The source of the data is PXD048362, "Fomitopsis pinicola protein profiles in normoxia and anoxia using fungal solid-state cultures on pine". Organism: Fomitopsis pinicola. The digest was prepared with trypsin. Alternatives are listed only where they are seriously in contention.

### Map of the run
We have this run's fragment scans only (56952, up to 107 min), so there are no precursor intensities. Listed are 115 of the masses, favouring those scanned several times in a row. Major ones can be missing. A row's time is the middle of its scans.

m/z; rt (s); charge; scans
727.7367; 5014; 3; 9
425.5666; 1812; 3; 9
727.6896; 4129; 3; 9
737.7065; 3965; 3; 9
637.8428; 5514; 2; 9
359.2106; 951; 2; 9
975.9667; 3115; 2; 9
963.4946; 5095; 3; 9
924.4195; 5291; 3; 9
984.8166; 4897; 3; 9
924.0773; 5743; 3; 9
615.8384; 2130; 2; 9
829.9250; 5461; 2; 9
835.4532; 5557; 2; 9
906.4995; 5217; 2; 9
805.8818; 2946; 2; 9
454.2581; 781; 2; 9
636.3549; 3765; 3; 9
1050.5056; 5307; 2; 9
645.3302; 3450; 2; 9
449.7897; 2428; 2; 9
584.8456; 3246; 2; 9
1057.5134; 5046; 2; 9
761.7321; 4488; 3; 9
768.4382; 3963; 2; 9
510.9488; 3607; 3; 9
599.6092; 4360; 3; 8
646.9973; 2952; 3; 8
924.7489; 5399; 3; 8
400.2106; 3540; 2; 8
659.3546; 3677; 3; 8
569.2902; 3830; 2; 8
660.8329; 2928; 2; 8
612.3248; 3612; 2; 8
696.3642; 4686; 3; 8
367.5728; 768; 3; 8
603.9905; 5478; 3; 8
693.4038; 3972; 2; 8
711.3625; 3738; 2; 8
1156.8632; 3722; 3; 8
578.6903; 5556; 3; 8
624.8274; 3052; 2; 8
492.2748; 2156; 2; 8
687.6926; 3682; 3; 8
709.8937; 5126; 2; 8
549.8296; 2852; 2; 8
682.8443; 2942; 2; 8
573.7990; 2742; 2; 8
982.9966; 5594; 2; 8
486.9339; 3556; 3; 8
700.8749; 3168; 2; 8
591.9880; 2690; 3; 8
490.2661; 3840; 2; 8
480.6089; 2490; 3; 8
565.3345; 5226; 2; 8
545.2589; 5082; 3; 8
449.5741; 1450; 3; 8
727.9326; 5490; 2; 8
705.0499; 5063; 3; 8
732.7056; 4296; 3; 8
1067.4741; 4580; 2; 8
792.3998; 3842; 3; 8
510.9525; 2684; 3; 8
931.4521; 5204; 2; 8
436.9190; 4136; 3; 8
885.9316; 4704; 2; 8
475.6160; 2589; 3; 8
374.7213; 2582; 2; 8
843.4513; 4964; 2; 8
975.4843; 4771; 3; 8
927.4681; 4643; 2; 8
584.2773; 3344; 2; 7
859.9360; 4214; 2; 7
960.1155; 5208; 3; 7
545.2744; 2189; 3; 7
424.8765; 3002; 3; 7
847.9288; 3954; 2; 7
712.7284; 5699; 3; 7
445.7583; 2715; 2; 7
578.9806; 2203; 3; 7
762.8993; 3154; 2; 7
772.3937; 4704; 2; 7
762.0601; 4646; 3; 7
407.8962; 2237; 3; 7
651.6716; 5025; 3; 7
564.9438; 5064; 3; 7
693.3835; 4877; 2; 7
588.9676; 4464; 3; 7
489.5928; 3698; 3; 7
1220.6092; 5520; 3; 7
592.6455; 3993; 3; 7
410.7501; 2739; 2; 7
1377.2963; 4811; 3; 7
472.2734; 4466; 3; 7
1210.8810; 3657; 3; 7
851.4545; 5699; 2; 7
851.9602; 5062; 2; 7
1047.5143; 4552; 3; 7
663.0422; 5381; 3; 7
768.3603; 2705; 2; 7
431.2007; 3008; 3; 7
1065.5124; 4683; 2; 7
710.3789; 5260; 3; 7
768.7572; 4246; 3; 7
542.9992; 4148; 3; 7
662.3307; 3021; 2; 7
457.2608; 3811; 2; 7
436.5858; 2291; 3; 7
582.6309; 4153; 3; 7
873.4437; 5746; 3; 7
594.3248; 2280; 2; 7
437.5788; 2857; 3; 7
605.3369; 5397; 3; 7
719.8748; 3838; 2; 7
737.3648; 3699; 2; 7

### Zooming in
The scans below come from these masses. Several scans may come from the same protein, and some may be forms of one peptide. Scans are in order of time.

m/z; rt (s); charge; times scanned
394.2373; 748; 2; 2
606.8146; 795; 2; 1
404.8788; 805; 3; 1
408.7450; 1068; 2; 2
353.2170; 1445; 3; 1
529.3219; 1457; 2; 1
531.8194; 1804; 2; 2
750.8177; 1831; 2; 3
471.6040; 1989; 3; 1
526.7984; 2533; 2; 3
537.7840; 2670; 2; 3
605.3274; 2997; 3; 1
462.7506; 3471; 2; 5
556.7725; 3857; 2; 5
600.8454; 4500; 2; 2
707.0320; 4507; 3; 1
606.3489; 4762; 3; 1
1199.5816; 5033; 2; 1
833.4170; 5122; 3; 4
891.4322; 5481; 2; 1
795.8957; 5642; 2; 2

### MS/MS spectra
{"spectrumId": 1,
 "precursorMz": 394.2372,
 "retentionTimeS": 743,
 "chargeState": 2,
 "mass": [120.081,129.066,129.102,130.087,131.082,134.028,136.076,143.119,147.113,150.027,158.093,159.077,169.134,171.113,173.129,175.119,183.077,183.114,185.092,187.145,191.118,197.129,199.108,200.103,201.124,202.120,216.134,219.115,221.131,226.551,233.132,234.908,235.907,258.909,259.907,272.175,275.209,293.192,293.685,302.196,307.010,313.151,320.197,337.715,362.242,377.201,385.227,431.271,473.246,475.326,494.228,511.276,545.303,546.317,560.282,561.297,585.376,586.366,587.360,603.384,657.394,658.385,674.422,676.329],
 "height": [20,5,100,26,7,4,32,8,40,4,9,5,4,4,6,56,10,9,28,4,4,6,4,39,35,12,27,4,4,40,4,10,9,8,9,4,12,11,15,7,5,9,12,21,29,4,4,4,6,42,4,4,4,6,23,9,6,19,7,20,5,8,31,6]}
Potential peptides:
1. (ac)-AAQISKK - 0.99
Peak identities: 129.102 -> y1-H2O; 130.087 -> y1-NH3; 147.113 -> y1; 185.092 -> b2; 275.209 -> y2; 293.192 -> y5-H2O++; 293.685 -> y5-NH3++; 302.196 -> y5++; 313.151 -> b3; 337.715 -> y6++; 362.242 -> y3; 475.326 -> y4; 585.376 -> y5-H2O; 603.384 -> y5; 657.394 -> y6-NH3; 674.422 -> y6

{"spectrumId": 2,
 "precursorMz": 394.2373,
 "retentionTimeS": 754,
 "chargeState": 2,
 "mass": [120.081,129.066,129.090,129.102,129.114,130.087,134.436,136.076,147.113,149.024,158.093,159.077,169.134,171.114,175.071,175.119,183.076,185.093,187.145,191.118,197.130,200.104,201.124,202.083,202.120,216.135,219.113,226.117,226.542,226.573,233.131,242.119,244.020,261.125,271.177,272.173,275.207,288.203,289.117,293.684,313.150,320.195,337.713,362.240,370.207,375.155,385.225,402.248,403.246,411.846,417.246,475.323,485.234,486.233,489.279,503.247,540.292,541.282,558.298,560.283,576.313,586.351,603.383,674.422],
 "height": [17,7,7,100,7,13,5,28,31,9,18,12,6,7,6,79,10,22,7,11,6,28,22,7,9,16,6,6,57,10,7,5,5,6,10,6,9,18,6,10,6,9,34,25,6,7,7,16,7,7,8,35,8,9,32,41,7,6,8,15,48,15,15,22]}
Same precursor as scan 1 and at about the same time. Recurring here: that scan's b3, y1, y2, y3, y4, y5, y6 and y6++.
Potential peptides:
1. (ac)-AAQISKK - 0.99
Peak identities: 129.102 -> y1-H2O; 130.087 -> y1-NH3; 147.113 -> y1; 185.093 -> b2; 275.207 -> y2; 293.684 -> y5-NH3++; 313.150 -> b3; 337.713 -> y6++; 362.240 -> y3; 385.225 -> parent-H2O++; 475.323 -> y4; 586.351 -> y5-NH3; 603.383 -> y5; 674.422 -> y6

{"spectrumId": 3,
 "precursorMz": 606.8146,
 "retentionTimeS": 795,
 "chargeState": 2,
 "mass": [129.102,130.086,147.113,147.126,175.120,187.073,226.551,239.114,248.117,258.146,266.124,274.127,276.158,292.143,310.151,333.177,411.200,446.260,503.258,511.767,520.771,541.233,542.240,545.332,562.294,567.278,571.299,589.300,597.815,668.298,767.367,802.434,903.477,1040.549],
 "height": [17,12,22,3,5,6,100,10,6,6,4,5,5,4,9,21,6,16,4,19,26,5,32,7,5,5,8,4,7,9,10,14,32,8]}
Potential peptides:
1. ATHTQEVLGEK - 0.99
Peak identities: 129.102 -> y1-H2O; 130.086 -> y1-NH3; 147.113 -> y1; 187.073 -> internal GE; 239.114 -> internal TH; 258.146 -> y2-H2O; 276.158 -> y2; 292.143 -> b3-H2O; 310.151 -> b3; 333.177 -> y3; 411.200 -> b4; 446.260 -> y4; 511.767 -> y9-H2O++; 520.771 -> y9++; 545.332 -> y5; 562.294 -> y10-H2O++; 571.299 -> y10++; 597.815 -> parent-H2O++; 668.298 -> b6; 767.367 -> b7; 802.434 -> y7; 903.477 -> y8; 1040.549 -> y9

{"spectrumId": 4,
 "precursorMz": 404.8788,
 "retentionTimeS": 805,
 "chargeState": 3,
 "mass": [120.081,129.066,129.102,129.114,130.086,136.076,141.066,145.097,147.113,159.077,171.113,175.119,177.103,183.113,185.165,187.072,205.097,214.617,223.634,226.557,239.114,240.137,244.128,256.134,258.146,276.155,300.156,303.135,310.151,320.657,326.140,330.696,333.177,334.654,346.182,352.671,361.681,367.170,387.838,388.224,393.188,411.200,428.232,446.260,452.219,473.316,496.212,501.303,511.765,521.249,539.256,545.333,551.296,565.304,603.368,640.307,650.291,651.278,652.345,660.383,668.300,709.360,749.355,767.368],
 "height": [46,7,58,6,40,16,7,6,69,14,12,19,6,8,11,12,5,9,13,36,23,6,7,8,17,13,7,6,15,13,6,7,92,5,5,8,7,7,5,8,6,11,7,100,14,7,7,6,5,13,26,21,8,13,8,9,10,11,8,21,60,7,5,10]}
The same neutral mass as scan 3, at another charge and at about the same time. Shared peaks include that scan's b4, b6, b7, y1, y2, y3, y4 and y5.
Potential peptides:
1. ATHTQEVLGEK - 0.99
Peak identities: 129.102 -> y1-H2O; 130.086 -> y1-NH3; 145.097 -> a2; 147.113 -> y1; 159.077 -> internal GE-CO; 171.113 -> internal LG; 187.072 -> internal GE; 223.634 -> y4++; 239.114 -> internal TH; 258.146 -> y2-H2O; 276.155 -> y2; 300.156 -> internal LGE; 310.151 -> b3; 326.140 -> b6-NH3++; 333.177 -> y3; 334.654 -> b6++; 367.170 -> internal HTQ; 393.188 -> b4-H2O; 411.200 -> b4; 446.260 -> y4; 496.212 -> internal HTQE; 511.765 -> y9-H2O++; 521.249 -> b5-H2O; 539.256 -> b5; 545.333 -> y5; 640.307 -> a6; 650.291 -> b6-H2O; 651.278 -> b6-NH3; 668.300 -> b6; 749.355 -> b7-H2O; 767.368 -> b7

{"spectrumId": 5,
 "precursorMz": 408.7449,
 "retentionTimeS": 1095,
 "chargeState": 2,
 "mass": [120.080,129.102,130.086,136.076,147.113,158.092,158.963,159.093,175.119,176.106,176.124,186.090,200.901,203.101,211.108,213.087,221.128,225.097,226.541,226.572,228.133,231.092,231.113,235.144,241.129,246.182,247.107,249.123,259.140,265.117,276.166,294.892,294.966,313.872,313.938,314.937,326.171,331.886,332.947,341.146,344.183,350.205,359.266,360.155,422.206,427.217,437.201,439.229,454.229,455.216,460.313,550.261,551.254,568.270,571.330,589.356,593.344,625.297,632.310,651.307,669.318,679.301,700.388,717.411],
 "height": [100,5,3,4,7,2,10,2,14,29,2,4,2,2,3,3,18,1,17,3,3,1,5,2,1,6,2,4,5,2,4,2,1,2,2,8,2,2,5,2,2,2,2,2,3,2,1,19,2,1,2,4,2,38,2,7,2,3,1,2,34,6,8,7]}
Potential peptides:
1. VQETIVK - 0.90
Peak identities: 129.102 -> y1-H2O; 130.086 -> y1-NH3; 147.113 -> y1; 211.108 -> b2-NH3; 228.133 -> b2; 246.182 -> y2; 350.205 -> y6-H2O++; 359.266 -> y3; 460.313 -> y4; 589.356 -> y5; 700.388 -> y6-NH3; 717.411 -> y6

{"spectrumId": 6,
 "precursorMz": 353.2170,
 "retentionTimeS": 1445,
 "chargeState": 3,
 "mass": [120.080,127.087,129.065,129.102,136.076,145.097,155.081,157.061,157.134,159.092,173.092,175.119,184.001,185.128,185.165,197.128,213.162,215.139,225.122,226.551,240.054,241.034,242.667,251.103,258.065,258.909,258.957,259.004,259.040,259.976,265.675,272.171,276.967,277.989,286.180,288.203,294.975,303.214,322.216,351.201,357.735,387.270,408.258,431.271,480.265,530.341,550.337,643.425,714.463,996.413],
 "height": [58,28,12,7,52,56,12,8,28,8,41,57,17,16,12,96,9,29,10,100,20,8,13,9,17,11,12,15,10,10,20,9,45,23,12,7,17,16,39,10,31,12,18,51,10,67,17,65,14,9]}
Potential peptides:
1. ELTALVQKR - 0.99
Peak identities: 175.119 -> y1; 215.139 -> a2; 225.122 -> b2-H2O; 265.675 -> y4++; 303.214 -> y2; 322.216 -> y5++; 357.735 -> y6++; 408.258 -> y7++; 431.271 -> y3; 530.341 -> y4; 643.425 -> y5; 714.463 -> y6

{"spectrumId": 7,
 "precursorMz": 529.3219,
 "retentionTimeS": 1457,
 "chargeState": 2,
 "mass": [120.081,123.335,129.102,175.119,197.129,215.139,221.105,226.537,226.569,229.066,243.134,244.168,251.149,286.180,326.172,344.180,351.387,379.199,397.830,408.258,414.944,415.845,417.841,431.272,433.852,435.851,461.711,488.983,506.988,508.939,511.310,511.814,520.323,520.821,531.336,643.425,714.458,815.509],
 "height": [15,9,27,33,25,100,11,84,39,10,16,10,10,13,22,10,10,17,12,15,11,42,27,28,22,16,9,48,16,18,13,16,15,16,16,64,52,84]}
Same neutral mass as scan 6, at another charge and at about the same time. The peaks in common include that scan's y1, y3, y5, y6 and y7++.
Potential peptides:
1. ELTALVQKR - 0.99
Peak identities: 175.119 -> y1; 215.139 -> a2; 243.134 -> b2; 326.172 -> b3-H2O; 344.180 -> b3; 408.258 -> y7++; 431.272 -> y3; 643.425 -> y5; 714.458 -> y6; 815.509 -> y7

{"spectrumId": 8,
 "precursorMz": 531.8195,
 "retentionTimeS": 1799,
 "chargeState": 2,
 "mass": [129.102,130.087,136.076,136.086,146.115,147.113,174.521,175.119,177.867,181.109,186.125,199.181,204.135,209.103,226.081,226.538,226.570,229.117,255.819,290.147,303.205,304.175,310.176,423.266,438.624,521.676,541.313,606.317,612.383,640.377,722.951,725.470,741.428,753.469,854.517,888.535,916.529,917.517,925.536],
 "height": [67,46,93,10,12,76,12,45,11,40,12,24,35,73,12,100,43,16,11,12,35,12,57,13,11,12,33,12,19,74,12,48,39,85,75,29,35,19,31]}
Potential peptides:
1. RGVEVVLYK - 0.95
Peak identities: 129.102 -> y1-H2O; 130.087 -> y1-NH3; 136.076 -> imm. Y; 147.113 -> y1; 310.176 -> y2; 423.266 -> y3; 541.313 -> b5; 612.383 -> a6; 640.377 -> b6; 725.470 -> a7; 753.469 -> b7; 888.535 -> y8-H2O; 916.529 -> b8

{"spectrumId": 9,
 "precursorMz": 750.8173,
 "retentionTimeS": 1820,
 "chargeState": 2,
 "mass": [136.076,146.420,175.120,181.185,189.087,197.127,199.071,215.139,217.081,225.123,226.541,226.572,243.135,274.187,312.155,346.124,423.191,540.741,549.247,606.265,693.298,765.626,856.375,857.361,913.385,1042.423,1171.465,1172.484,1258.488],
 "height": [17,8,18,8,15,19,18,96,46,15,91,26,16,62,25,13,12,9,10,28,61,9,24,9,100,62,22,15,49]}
Potential peptides:
1. ELSEEGYSGC(cam)DVR - 0.99
Peak identities: 136.076 -> imm. Y; 175.120 -> y1; 189.087 -> internal SE-CO; 199.071 -> internal SE-H2O; 215.139 -> a2; 217.081 -> internal SE; 225.123 -> b2-H2O; 243.135 -> b2; 274.187 -> y2; 312.155 -> b3-H2O; 346.124 -> internal SEE; 549.247 -> y4; 606.265 -> y5; 693.298 -> y6; 856.375 -> y7; 913.385 -> y8; 1042.423 -> y9; 1171.465 -> y10; 1258.488 -> y11

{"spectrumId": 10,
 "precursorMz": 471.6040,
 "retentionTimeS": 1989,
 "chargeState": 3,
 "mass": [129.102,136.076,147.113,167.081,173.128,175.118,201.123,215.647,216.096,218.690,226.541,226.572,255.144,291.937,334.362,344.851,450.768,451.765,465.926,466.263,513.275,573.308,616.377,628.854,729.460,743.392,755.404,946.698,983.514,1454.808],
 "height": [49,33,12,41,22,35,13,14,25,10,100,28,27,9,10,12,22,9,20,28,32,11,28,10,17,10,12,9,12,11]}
Potential peptides:
1. RLQDLELDRVR - 0.99
Peak identities: 175.118 -> y1; 215.647 -> y3++; 450.768 -> y7++; 465.926 -> parent-NH3+++; 466.263 -> parent-NH3+++ isotope; 513.275 -> b4; 628.854 -> y10++; 755.404 -> b6; 983.514 -> b8

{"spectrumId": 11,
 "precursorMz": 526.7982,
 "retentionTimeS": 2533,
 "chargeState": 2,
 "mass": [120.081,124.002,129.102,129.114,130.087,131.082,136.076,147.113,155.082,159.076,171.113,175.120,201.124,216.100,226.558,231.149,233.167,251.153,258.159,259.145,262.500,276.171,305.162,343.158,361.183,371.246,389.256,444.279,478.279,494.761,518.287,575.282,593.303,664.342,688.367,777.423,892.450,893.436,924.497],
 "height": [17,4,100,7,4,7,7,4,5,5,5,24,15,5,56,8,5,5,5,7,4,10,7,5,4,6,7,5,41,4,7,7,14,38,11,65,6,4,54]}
Potential peptides:
1. KFIADGVFR - 0.99
Peak identities: 120.081 -> imm. F; 129.114 -> imm. R; 175.120 -> y1; 258.159 -> b2-H2O; 259.145 -> b2-NH3; 276.171 -> b2; 305.162 -> y2-NH3; 371.246 -> b3-H2O; 389.256 -> b3; 478.279 -> y4; 518.287 -> parent-NH3++; 593.303 -> y5; 664.342 -> y6; 777.423 -> y7; 924.497 -> y8
Probably mixed in: SAGFLVDEGR/2 at m/z 525.76, with 159.076 -> b2; 216.100 -> b3; 361.183 -> y3; 575.282 -> y5; 688.367 -> y6; 892.450 -> y8

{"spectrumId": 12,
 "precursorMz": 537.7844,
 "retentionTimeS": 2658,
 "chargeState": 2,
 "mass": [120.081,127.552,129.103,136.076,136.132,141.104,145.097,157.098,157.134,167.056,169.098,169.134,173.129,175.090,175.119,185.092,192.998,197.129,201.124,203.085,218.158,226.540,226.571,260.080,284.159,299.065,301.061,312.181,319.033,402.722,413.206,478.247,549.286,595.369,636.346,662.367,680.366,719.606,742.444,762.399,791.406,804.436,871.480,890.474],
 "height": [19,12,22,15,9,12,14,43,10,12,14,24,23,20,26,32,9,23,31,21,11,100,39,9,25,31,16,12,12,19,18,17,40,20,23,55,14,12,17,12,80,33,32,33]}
Potential peptides:
1. SPVELATAMR - 0.99
Peak identities: 157.098 -> a2; 175.119 -> y1; 185.092 -> b2; 284.159 -> b3; 413.206 -> b4; 478.247 -> y4; 549.286 -> y5; 662.367 -> y6; 680.366 -> b7-H2O; 791.406 -> y7; 890.474 -> y8

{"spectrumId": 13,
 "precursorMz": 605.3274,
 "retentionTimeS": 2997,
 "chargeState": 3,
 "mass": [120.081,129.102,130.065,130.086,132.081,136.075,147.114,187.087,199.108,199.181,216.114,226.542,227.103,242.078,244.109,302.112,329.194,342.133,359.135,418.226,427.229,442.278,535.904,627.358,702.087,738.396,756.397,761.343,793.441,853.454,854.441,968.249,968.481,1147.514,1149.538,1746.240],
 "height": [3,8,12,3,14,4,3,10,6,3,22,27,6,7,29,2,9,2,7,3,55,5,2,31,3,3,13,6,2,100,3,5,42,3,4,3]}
Potential peptides:
1. VKIMKGWDPEGQLGPR with an M+3 precursor - 0.90
Peak identities: 199.108 -> internal PE-CO; 216.114 -> internal GW-CO; 227.103 -> internal PE; 244.109 -> internal GW; 302.112 -> internal WD; 329.194 -> y3; 342.133 -> internal DPE; 359.135 -> internal GWD; 418.226 -> y8-H2O++; 427.229 -> y8++; 442.278 -> y4; 627.358 -> y6; 738.396 -> y7-H2O; 756.397 -> y7; 853.454 -> y8; 968.481 -> y9

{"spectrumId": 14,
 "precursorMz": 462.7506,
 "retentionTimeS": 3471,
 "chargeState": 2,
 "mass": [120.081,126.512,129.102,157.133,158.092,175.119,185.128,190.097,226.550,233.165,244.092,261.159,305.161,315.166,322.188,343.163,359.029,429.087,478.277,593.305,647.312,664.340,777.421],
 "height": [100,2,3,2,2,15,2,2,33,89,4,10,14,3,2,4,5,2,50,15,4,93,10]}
Against scan 11, this peptide measures about 128.10 Da lighter. Recurring here: scan 11's y1, y4, y5, y6 and y7. Shifted by that mass: that scan's b3 to 261.159 (b2 here).
Potential peptides:
1. FIADGVFR - 0.99
Peak identities: 120.081 -> imm. F; 157.133 -> internal IA-CO; 158.092 -> y1-NH3; 175.119 -> y1; 185.128 -> internal IA; 233.165 -> a2; 244.092 -> internal ADG; 261.159 -> b2; 305.161 -> y2-NH3; 322.188 -> y2; 343.163 -> internal ADGV; 478.277 -> y4; 593.305 -> y5; 647.312 -> y6-NH3; 664.340 -> y6; 777.421 -> y7

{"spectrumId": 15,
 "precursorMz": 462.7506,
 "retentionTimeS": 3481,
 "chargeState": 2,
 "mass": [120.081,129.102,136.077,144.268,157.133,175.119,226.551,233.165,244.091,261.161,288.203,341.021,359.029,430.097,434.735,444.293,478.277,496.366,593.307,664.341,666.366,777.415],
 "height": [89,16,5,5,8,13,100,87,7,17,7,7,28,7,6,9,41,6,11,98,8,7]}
The same precursor as scan 14 and at about the same time. Shared peaks include that scan's b2, y1, y4, y5 and y6.
Potential peptides:
1. FIADGVFR - 0.99
Peak identities: 120.081 -> imm. F; 175.119 -> y1; 233.165 -> a2; 244.091 -> internal ADG; 261.161 -> b2; 478.277 -> y4; 593.307 -> y5; 664.341 -> y6

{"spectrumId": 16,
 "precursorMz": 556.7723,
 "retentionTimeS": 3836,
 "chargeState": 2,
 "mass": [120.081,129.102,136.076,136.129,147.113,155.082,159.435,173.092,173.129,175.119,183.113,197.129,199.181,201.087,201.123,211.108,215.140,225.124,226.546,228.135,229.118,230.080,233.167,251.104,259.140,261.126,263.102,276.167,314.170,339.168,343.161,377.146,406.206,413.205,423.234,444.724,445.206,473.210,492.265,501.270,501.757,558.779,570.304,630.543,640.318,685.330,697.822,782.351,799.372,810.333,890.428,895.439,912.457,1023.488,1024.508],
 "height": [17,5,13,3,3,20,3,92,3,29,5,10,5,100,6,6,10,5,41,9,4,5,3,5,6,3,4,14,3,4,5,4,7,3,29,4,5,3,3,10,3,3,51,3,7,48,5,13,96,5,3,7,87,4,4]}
Potential peptides:
1. AELNDFFTR - 0.99
Peak identities: 120.081 -> imm. F; 173.092 -> a2; 175.119 -> y1; 201.087 -> b2; 228.135 -> internal LN; 259.140 -> y2-NH3; 263.102 -> internal DF; 276.167 -> y2; 314.170 -> b3; 343.161 -> internal LND; 377.146 -> internal NDF; 406.206 -> y3-NH3; 423.234 -> y3; 570.304 -> y4; 685.330 -> y5; 782.351 -> y6-NH3; 799.372 -> y6; 895.439 -> y7-NH3; 912.457 -> y7; 1023.488 -> y8-H2O

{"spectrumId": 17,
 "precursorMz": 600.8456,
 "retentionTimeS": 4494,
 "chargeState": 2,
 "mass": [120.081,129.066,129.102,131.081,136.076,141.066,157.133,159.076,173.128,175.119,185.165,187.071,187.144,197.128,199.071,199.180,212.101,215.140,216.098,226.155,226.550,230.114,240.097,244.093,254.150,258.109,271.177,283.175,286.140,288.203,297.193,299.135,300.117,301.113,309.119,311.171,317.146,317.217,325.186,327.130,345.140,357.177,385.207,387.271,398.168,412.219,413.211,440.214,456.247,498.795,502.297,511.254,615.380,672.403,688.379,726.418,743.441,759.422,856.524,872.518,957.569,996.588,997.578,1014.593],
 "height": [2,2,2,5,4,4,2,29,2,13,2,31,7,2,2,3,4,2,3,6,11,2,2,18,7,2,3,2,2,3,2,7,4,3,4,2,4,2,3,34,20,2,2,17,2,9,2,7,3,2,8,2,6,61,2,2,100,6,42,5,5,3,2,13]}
Potential peptides:
1. GASLIAEELGLK - 0.90
Peak identities: 129.066 -> b2; 129.102 -> y1-H2O; 216.098 -> b3; 311.171 -> b4-H2O; 317.217 -> y3; 688.379 -> y6; 759.422 -> y7
Probably mixed in: DAGTIAGLDVLR/2 at m/z 600.83, with 175.119 -> y1; 187.071 -> b2; 244.093 -> b3; 288.203 -> y2; 345.140 -> b4; 387.271 -> y3; 502.297 -> y4; 615.380 -> y5; 672.403 -> y6; 743.441 -> y7; 856.524 -> y8; 957.569 -> y9; 1014.593 -> y10

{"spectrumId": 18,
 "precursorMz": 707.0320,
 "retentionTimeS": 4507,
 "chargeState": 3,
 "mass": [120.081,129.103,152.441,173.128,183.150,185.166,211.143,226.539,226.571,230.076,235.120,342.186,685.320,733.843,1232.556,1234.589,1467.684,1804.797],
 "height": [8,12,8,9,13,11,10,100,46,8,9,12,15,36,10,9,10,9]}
Potential peptides:
1. MPLVLVPHDVYHEDWIR - 0.90
Peak identities: 342.186 -> b3; 685.320 -> y10++; 733.843 -> y11++; 1232.556 -> y9

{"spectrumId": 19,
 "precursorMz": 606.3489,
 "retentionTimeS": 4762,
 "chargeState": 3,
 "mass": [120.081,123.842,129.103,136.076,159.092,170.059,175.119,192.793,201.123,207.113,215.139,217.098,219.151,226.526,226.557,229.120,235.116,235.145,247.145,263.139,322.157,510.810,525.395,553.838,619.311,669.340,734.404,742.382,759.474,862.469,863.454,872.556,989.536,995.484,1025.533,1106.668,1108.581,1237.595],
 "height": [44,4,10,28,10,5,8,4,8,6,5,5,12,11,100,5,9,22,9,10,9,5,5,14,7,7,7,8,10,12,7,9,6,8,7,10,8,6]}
Potential peptides:
1. YVVTTFPHLTSLAVLR - 0.90
Peak identities: 120.081 -> imm. F; 136.076 -> imm. Y; 175.119 -> y1; 235.145 -> a2; 263.139 -> b2; 553.838 -> y10++; 759.474 -> y7; 872.556 -> y8; 1106.668 -> y10

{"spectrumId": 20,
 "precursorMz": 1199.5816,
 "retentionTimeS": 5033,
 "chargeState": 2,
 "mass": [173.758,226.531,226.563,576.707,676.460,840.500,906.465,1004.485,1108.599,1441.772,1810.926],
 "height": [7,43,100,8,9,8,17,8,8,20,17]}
Potential peptides:
1. SSSNPDPGSQSFVLYESLSLQR - 0.60
Peak identities: 1108.599 -> y9; 1441.772 -> y12; 1810.926 -> y16

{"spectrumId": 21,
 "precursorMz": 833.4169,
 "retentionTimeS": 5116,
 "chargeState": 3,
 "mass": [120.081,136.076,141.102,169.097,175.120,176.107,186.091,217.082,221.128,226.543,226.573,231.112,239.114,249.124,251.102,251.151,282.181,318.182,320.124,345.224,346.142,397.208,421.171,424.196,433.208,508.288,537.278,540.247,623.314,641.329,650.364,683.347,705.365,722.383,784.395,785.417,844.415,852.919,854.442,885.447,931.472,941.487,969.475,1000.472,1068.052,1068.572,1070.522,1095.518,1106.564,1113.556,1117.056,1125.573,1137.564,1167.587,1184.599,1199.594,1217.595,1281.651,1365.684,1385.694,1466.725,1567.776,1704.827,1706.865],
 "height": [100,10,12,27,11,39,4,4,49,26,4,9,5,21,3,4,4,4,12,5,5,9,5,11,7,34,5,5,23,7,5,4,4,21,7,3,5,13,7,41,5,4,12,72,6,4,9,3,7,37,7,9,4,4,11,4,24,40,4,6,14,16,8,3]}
Potential peptides:
1. FTDGFIIHTGQPAIDYVDYAVR - 0.99
Peak identities: 120.081 -> imm. F; 136.076 -> imm. Y; 141.102 -> internal PA-CO; 169.097 -> internal PA; 175.120 -> y1; 217.082 -> internal TD; 221.128 -> a2; 231.112 -> b2-H2O; 239.114 -> internal HT; 249.124 -> b2; 251.151 -> internal IH; 282.181 -> internal PAI; 318.182 -> internal GFI; 320.124 -> internal DGF; 345.224 -> y3; 346.142 -> b3-H2O; 397.208 -> internal PAID; 421.171 -> b4; 424.196 -> internal HTGQ; 433.208 -> internal DGFI; 508.288 -> y4; 623.314 -> y5; 641.329 -> y11++; 705.365 -> y12++; 722.383 -> y6; 784.395 -> y14++; 844.415 -> y15-NH3++; 852.919 -> y15++; 885.447 -> y7; 931.472 -> b8; 1000.472 -> y8; 1068.052 -> y19++; 1113.556 -> y9; 1117.056 -> y20-NH3++; 1125.573 -> y20++; 1184.599 -> y10; 1199.594 -> b11-H2O; 1217.595 -> b11; 1281.651 -> y11; 1385.694 -> b13; 1466.725 -> y13; 1567.776 -> y14; 1704.827 -> y15

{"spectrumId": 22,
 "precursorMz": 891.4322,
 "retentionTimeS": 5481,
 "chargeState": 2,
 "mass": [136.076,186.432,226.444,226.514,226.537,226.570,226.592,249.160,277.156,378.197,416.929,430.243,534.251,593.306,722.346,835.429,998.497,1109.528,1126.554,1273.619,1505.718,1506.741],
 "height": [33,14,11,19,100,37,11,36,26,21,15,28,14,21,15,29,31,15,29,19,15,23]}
Potential peptides:
1. YITMFQYLEYPASR - 0.99
Peak identities: 136.076 -> imm. Y; 249.160 -> a2; 277.156 -> b2; 378.197 -> b3; 430.243 -> y4; 593.306 -> y5; 722.346 -> y6; 835.429 -> y7; 998.497 -> y8; 1109.528 -> y9-NH3; 1126.554 -> y9; 1273.619 -> y10; 1505.718 -> y12

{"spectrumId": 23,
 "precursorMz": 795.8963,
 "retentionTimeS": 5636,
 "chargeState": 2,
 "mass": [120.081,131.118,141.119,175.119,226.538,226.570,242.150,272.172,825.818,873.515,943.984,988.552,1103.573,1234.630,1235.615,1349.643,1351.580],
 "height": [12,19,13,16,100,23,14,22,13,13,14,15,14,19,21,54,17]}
Potential peptides:
1. IQDMDDFLEVIPR - 0.99
Peak identities: 120.081 -> imm. F; 175.119 -> y1; 242.150 -> b2; 272.172 -> y2; 873.515 -> y7; 988.552 -> y8; 1103.573 -> y9; 1349.643 -> y11

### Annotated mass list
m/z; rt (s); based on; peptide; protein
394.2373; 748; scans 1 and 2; (ac)-AAQISKK; 40S ribosomal protein S3 (S8G1W2)
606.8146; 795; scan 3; ATHTQEVLGEK; 40S ribosomal protein S3 (S8G1W2)
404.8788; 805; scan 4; ATHTQEVLGEK; 40S ribosomal protein S3 (S8G1W2)
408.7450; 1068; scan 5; VQETIVK; Glucose-methanol-choline oxidoreductase N-terminal domain-containing protein (S8FNA5)
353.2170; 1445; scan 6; ELTALVQKR; 40S ribosomal protein S3 (S8G1W2)
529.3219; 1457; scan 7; ELTALVQKR; 40S ribosomal protein S3 (S8G1W2)
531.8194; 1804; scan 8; RGVEVVLYK; Uncharacterized protein (S8EE71)
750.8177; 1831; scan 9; ELSEEGYSGC(cam)DVR; 40S ribosomal protein S3 (S8G1W2)
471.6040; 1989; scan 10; RLQDLELDRVR; Uncharacterized protein (S8EE71)
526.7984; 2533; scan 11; KFIADGVFR; 40S ribosomal protein S3 (S8G1W2)
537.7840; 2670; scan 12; SPVELATAMR; Protein kinase domain-containing protein (S8E4W1)
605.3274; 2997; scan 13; VKIMKGWDPEGQLGPR with an M+3 precursor; 40S ribosomal protein S3 (S8G1W2)
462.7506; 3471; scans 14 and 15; FIADGVFR; 40S ribosomal protein S3 (S8G1W2)
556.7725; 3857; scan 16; AELNDFFTR; 40S ribosomal protein S3 (S8G1W2)
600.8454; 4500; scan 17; GASLIAEELGLK; Glucose-methanol-choline oxidoreductase N-terminal domain-containing protein (S8FNA5)
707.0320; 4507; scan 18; MPLVLVPHDVYHEDWIR; Uncharacterized protein (S8EE71)
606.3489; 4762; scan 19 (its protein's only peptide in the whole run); YVVTTFPHLTSLAVLR; F-box domain-containing protein (S8DVJ6) (rests on one peptide)
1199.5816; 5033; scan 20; SSSNPDPGSQSFVLYESLSLQR (uncertain); Protein kinase domain-containing protein (S8E4W1), if the peptide is right
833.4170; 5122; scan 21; FTDGFIIHTGQPAIDYVDYAVR; 40S ribosomal protein S3 (S8G1W2)
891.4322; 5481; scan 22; YITMFQYLEYPASR; Glucose-methanol-choline oxidoreductase N-terminal domain-containing protein (S8FNA5)
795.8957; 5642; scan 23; IQDMDDFLEVIPR; Uncharacterized protein (S8EE71)

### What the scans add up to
- Scans 1, 2, 3, 4, 6, 7, 9, 11, 13, 14, 15, 16 and 21: 9 peptides of 40S ribosomal protein S3 (FOMPIDRAFT_1021965, S8G1W2, Fomitopsis schrenkii). These scans cover residues 2-8, 10-40, 52-62, 68-76, 152-173 and 186-201 of its 263 residues.
- Scans 5, 17 and 22: 3 peptides of Glucose-methanol-choline oxidoreductase N-terminal domain-containing protein (FOMPIDRAFT_1030775, S8FNA5, Fomitopsis schrenkii). These scans cover residues 256-262, 417-430 and 615-626 of its 649 residues.
- Scans 8, 10, 18 and 23: 4 peptides of Uncharacterized protein (FOMPIDRAFT_1047580, S8EE71, Fomitopsis schrenkii). These scans cover residues 178-188, 472-501 and 547-555 of its 676 residues.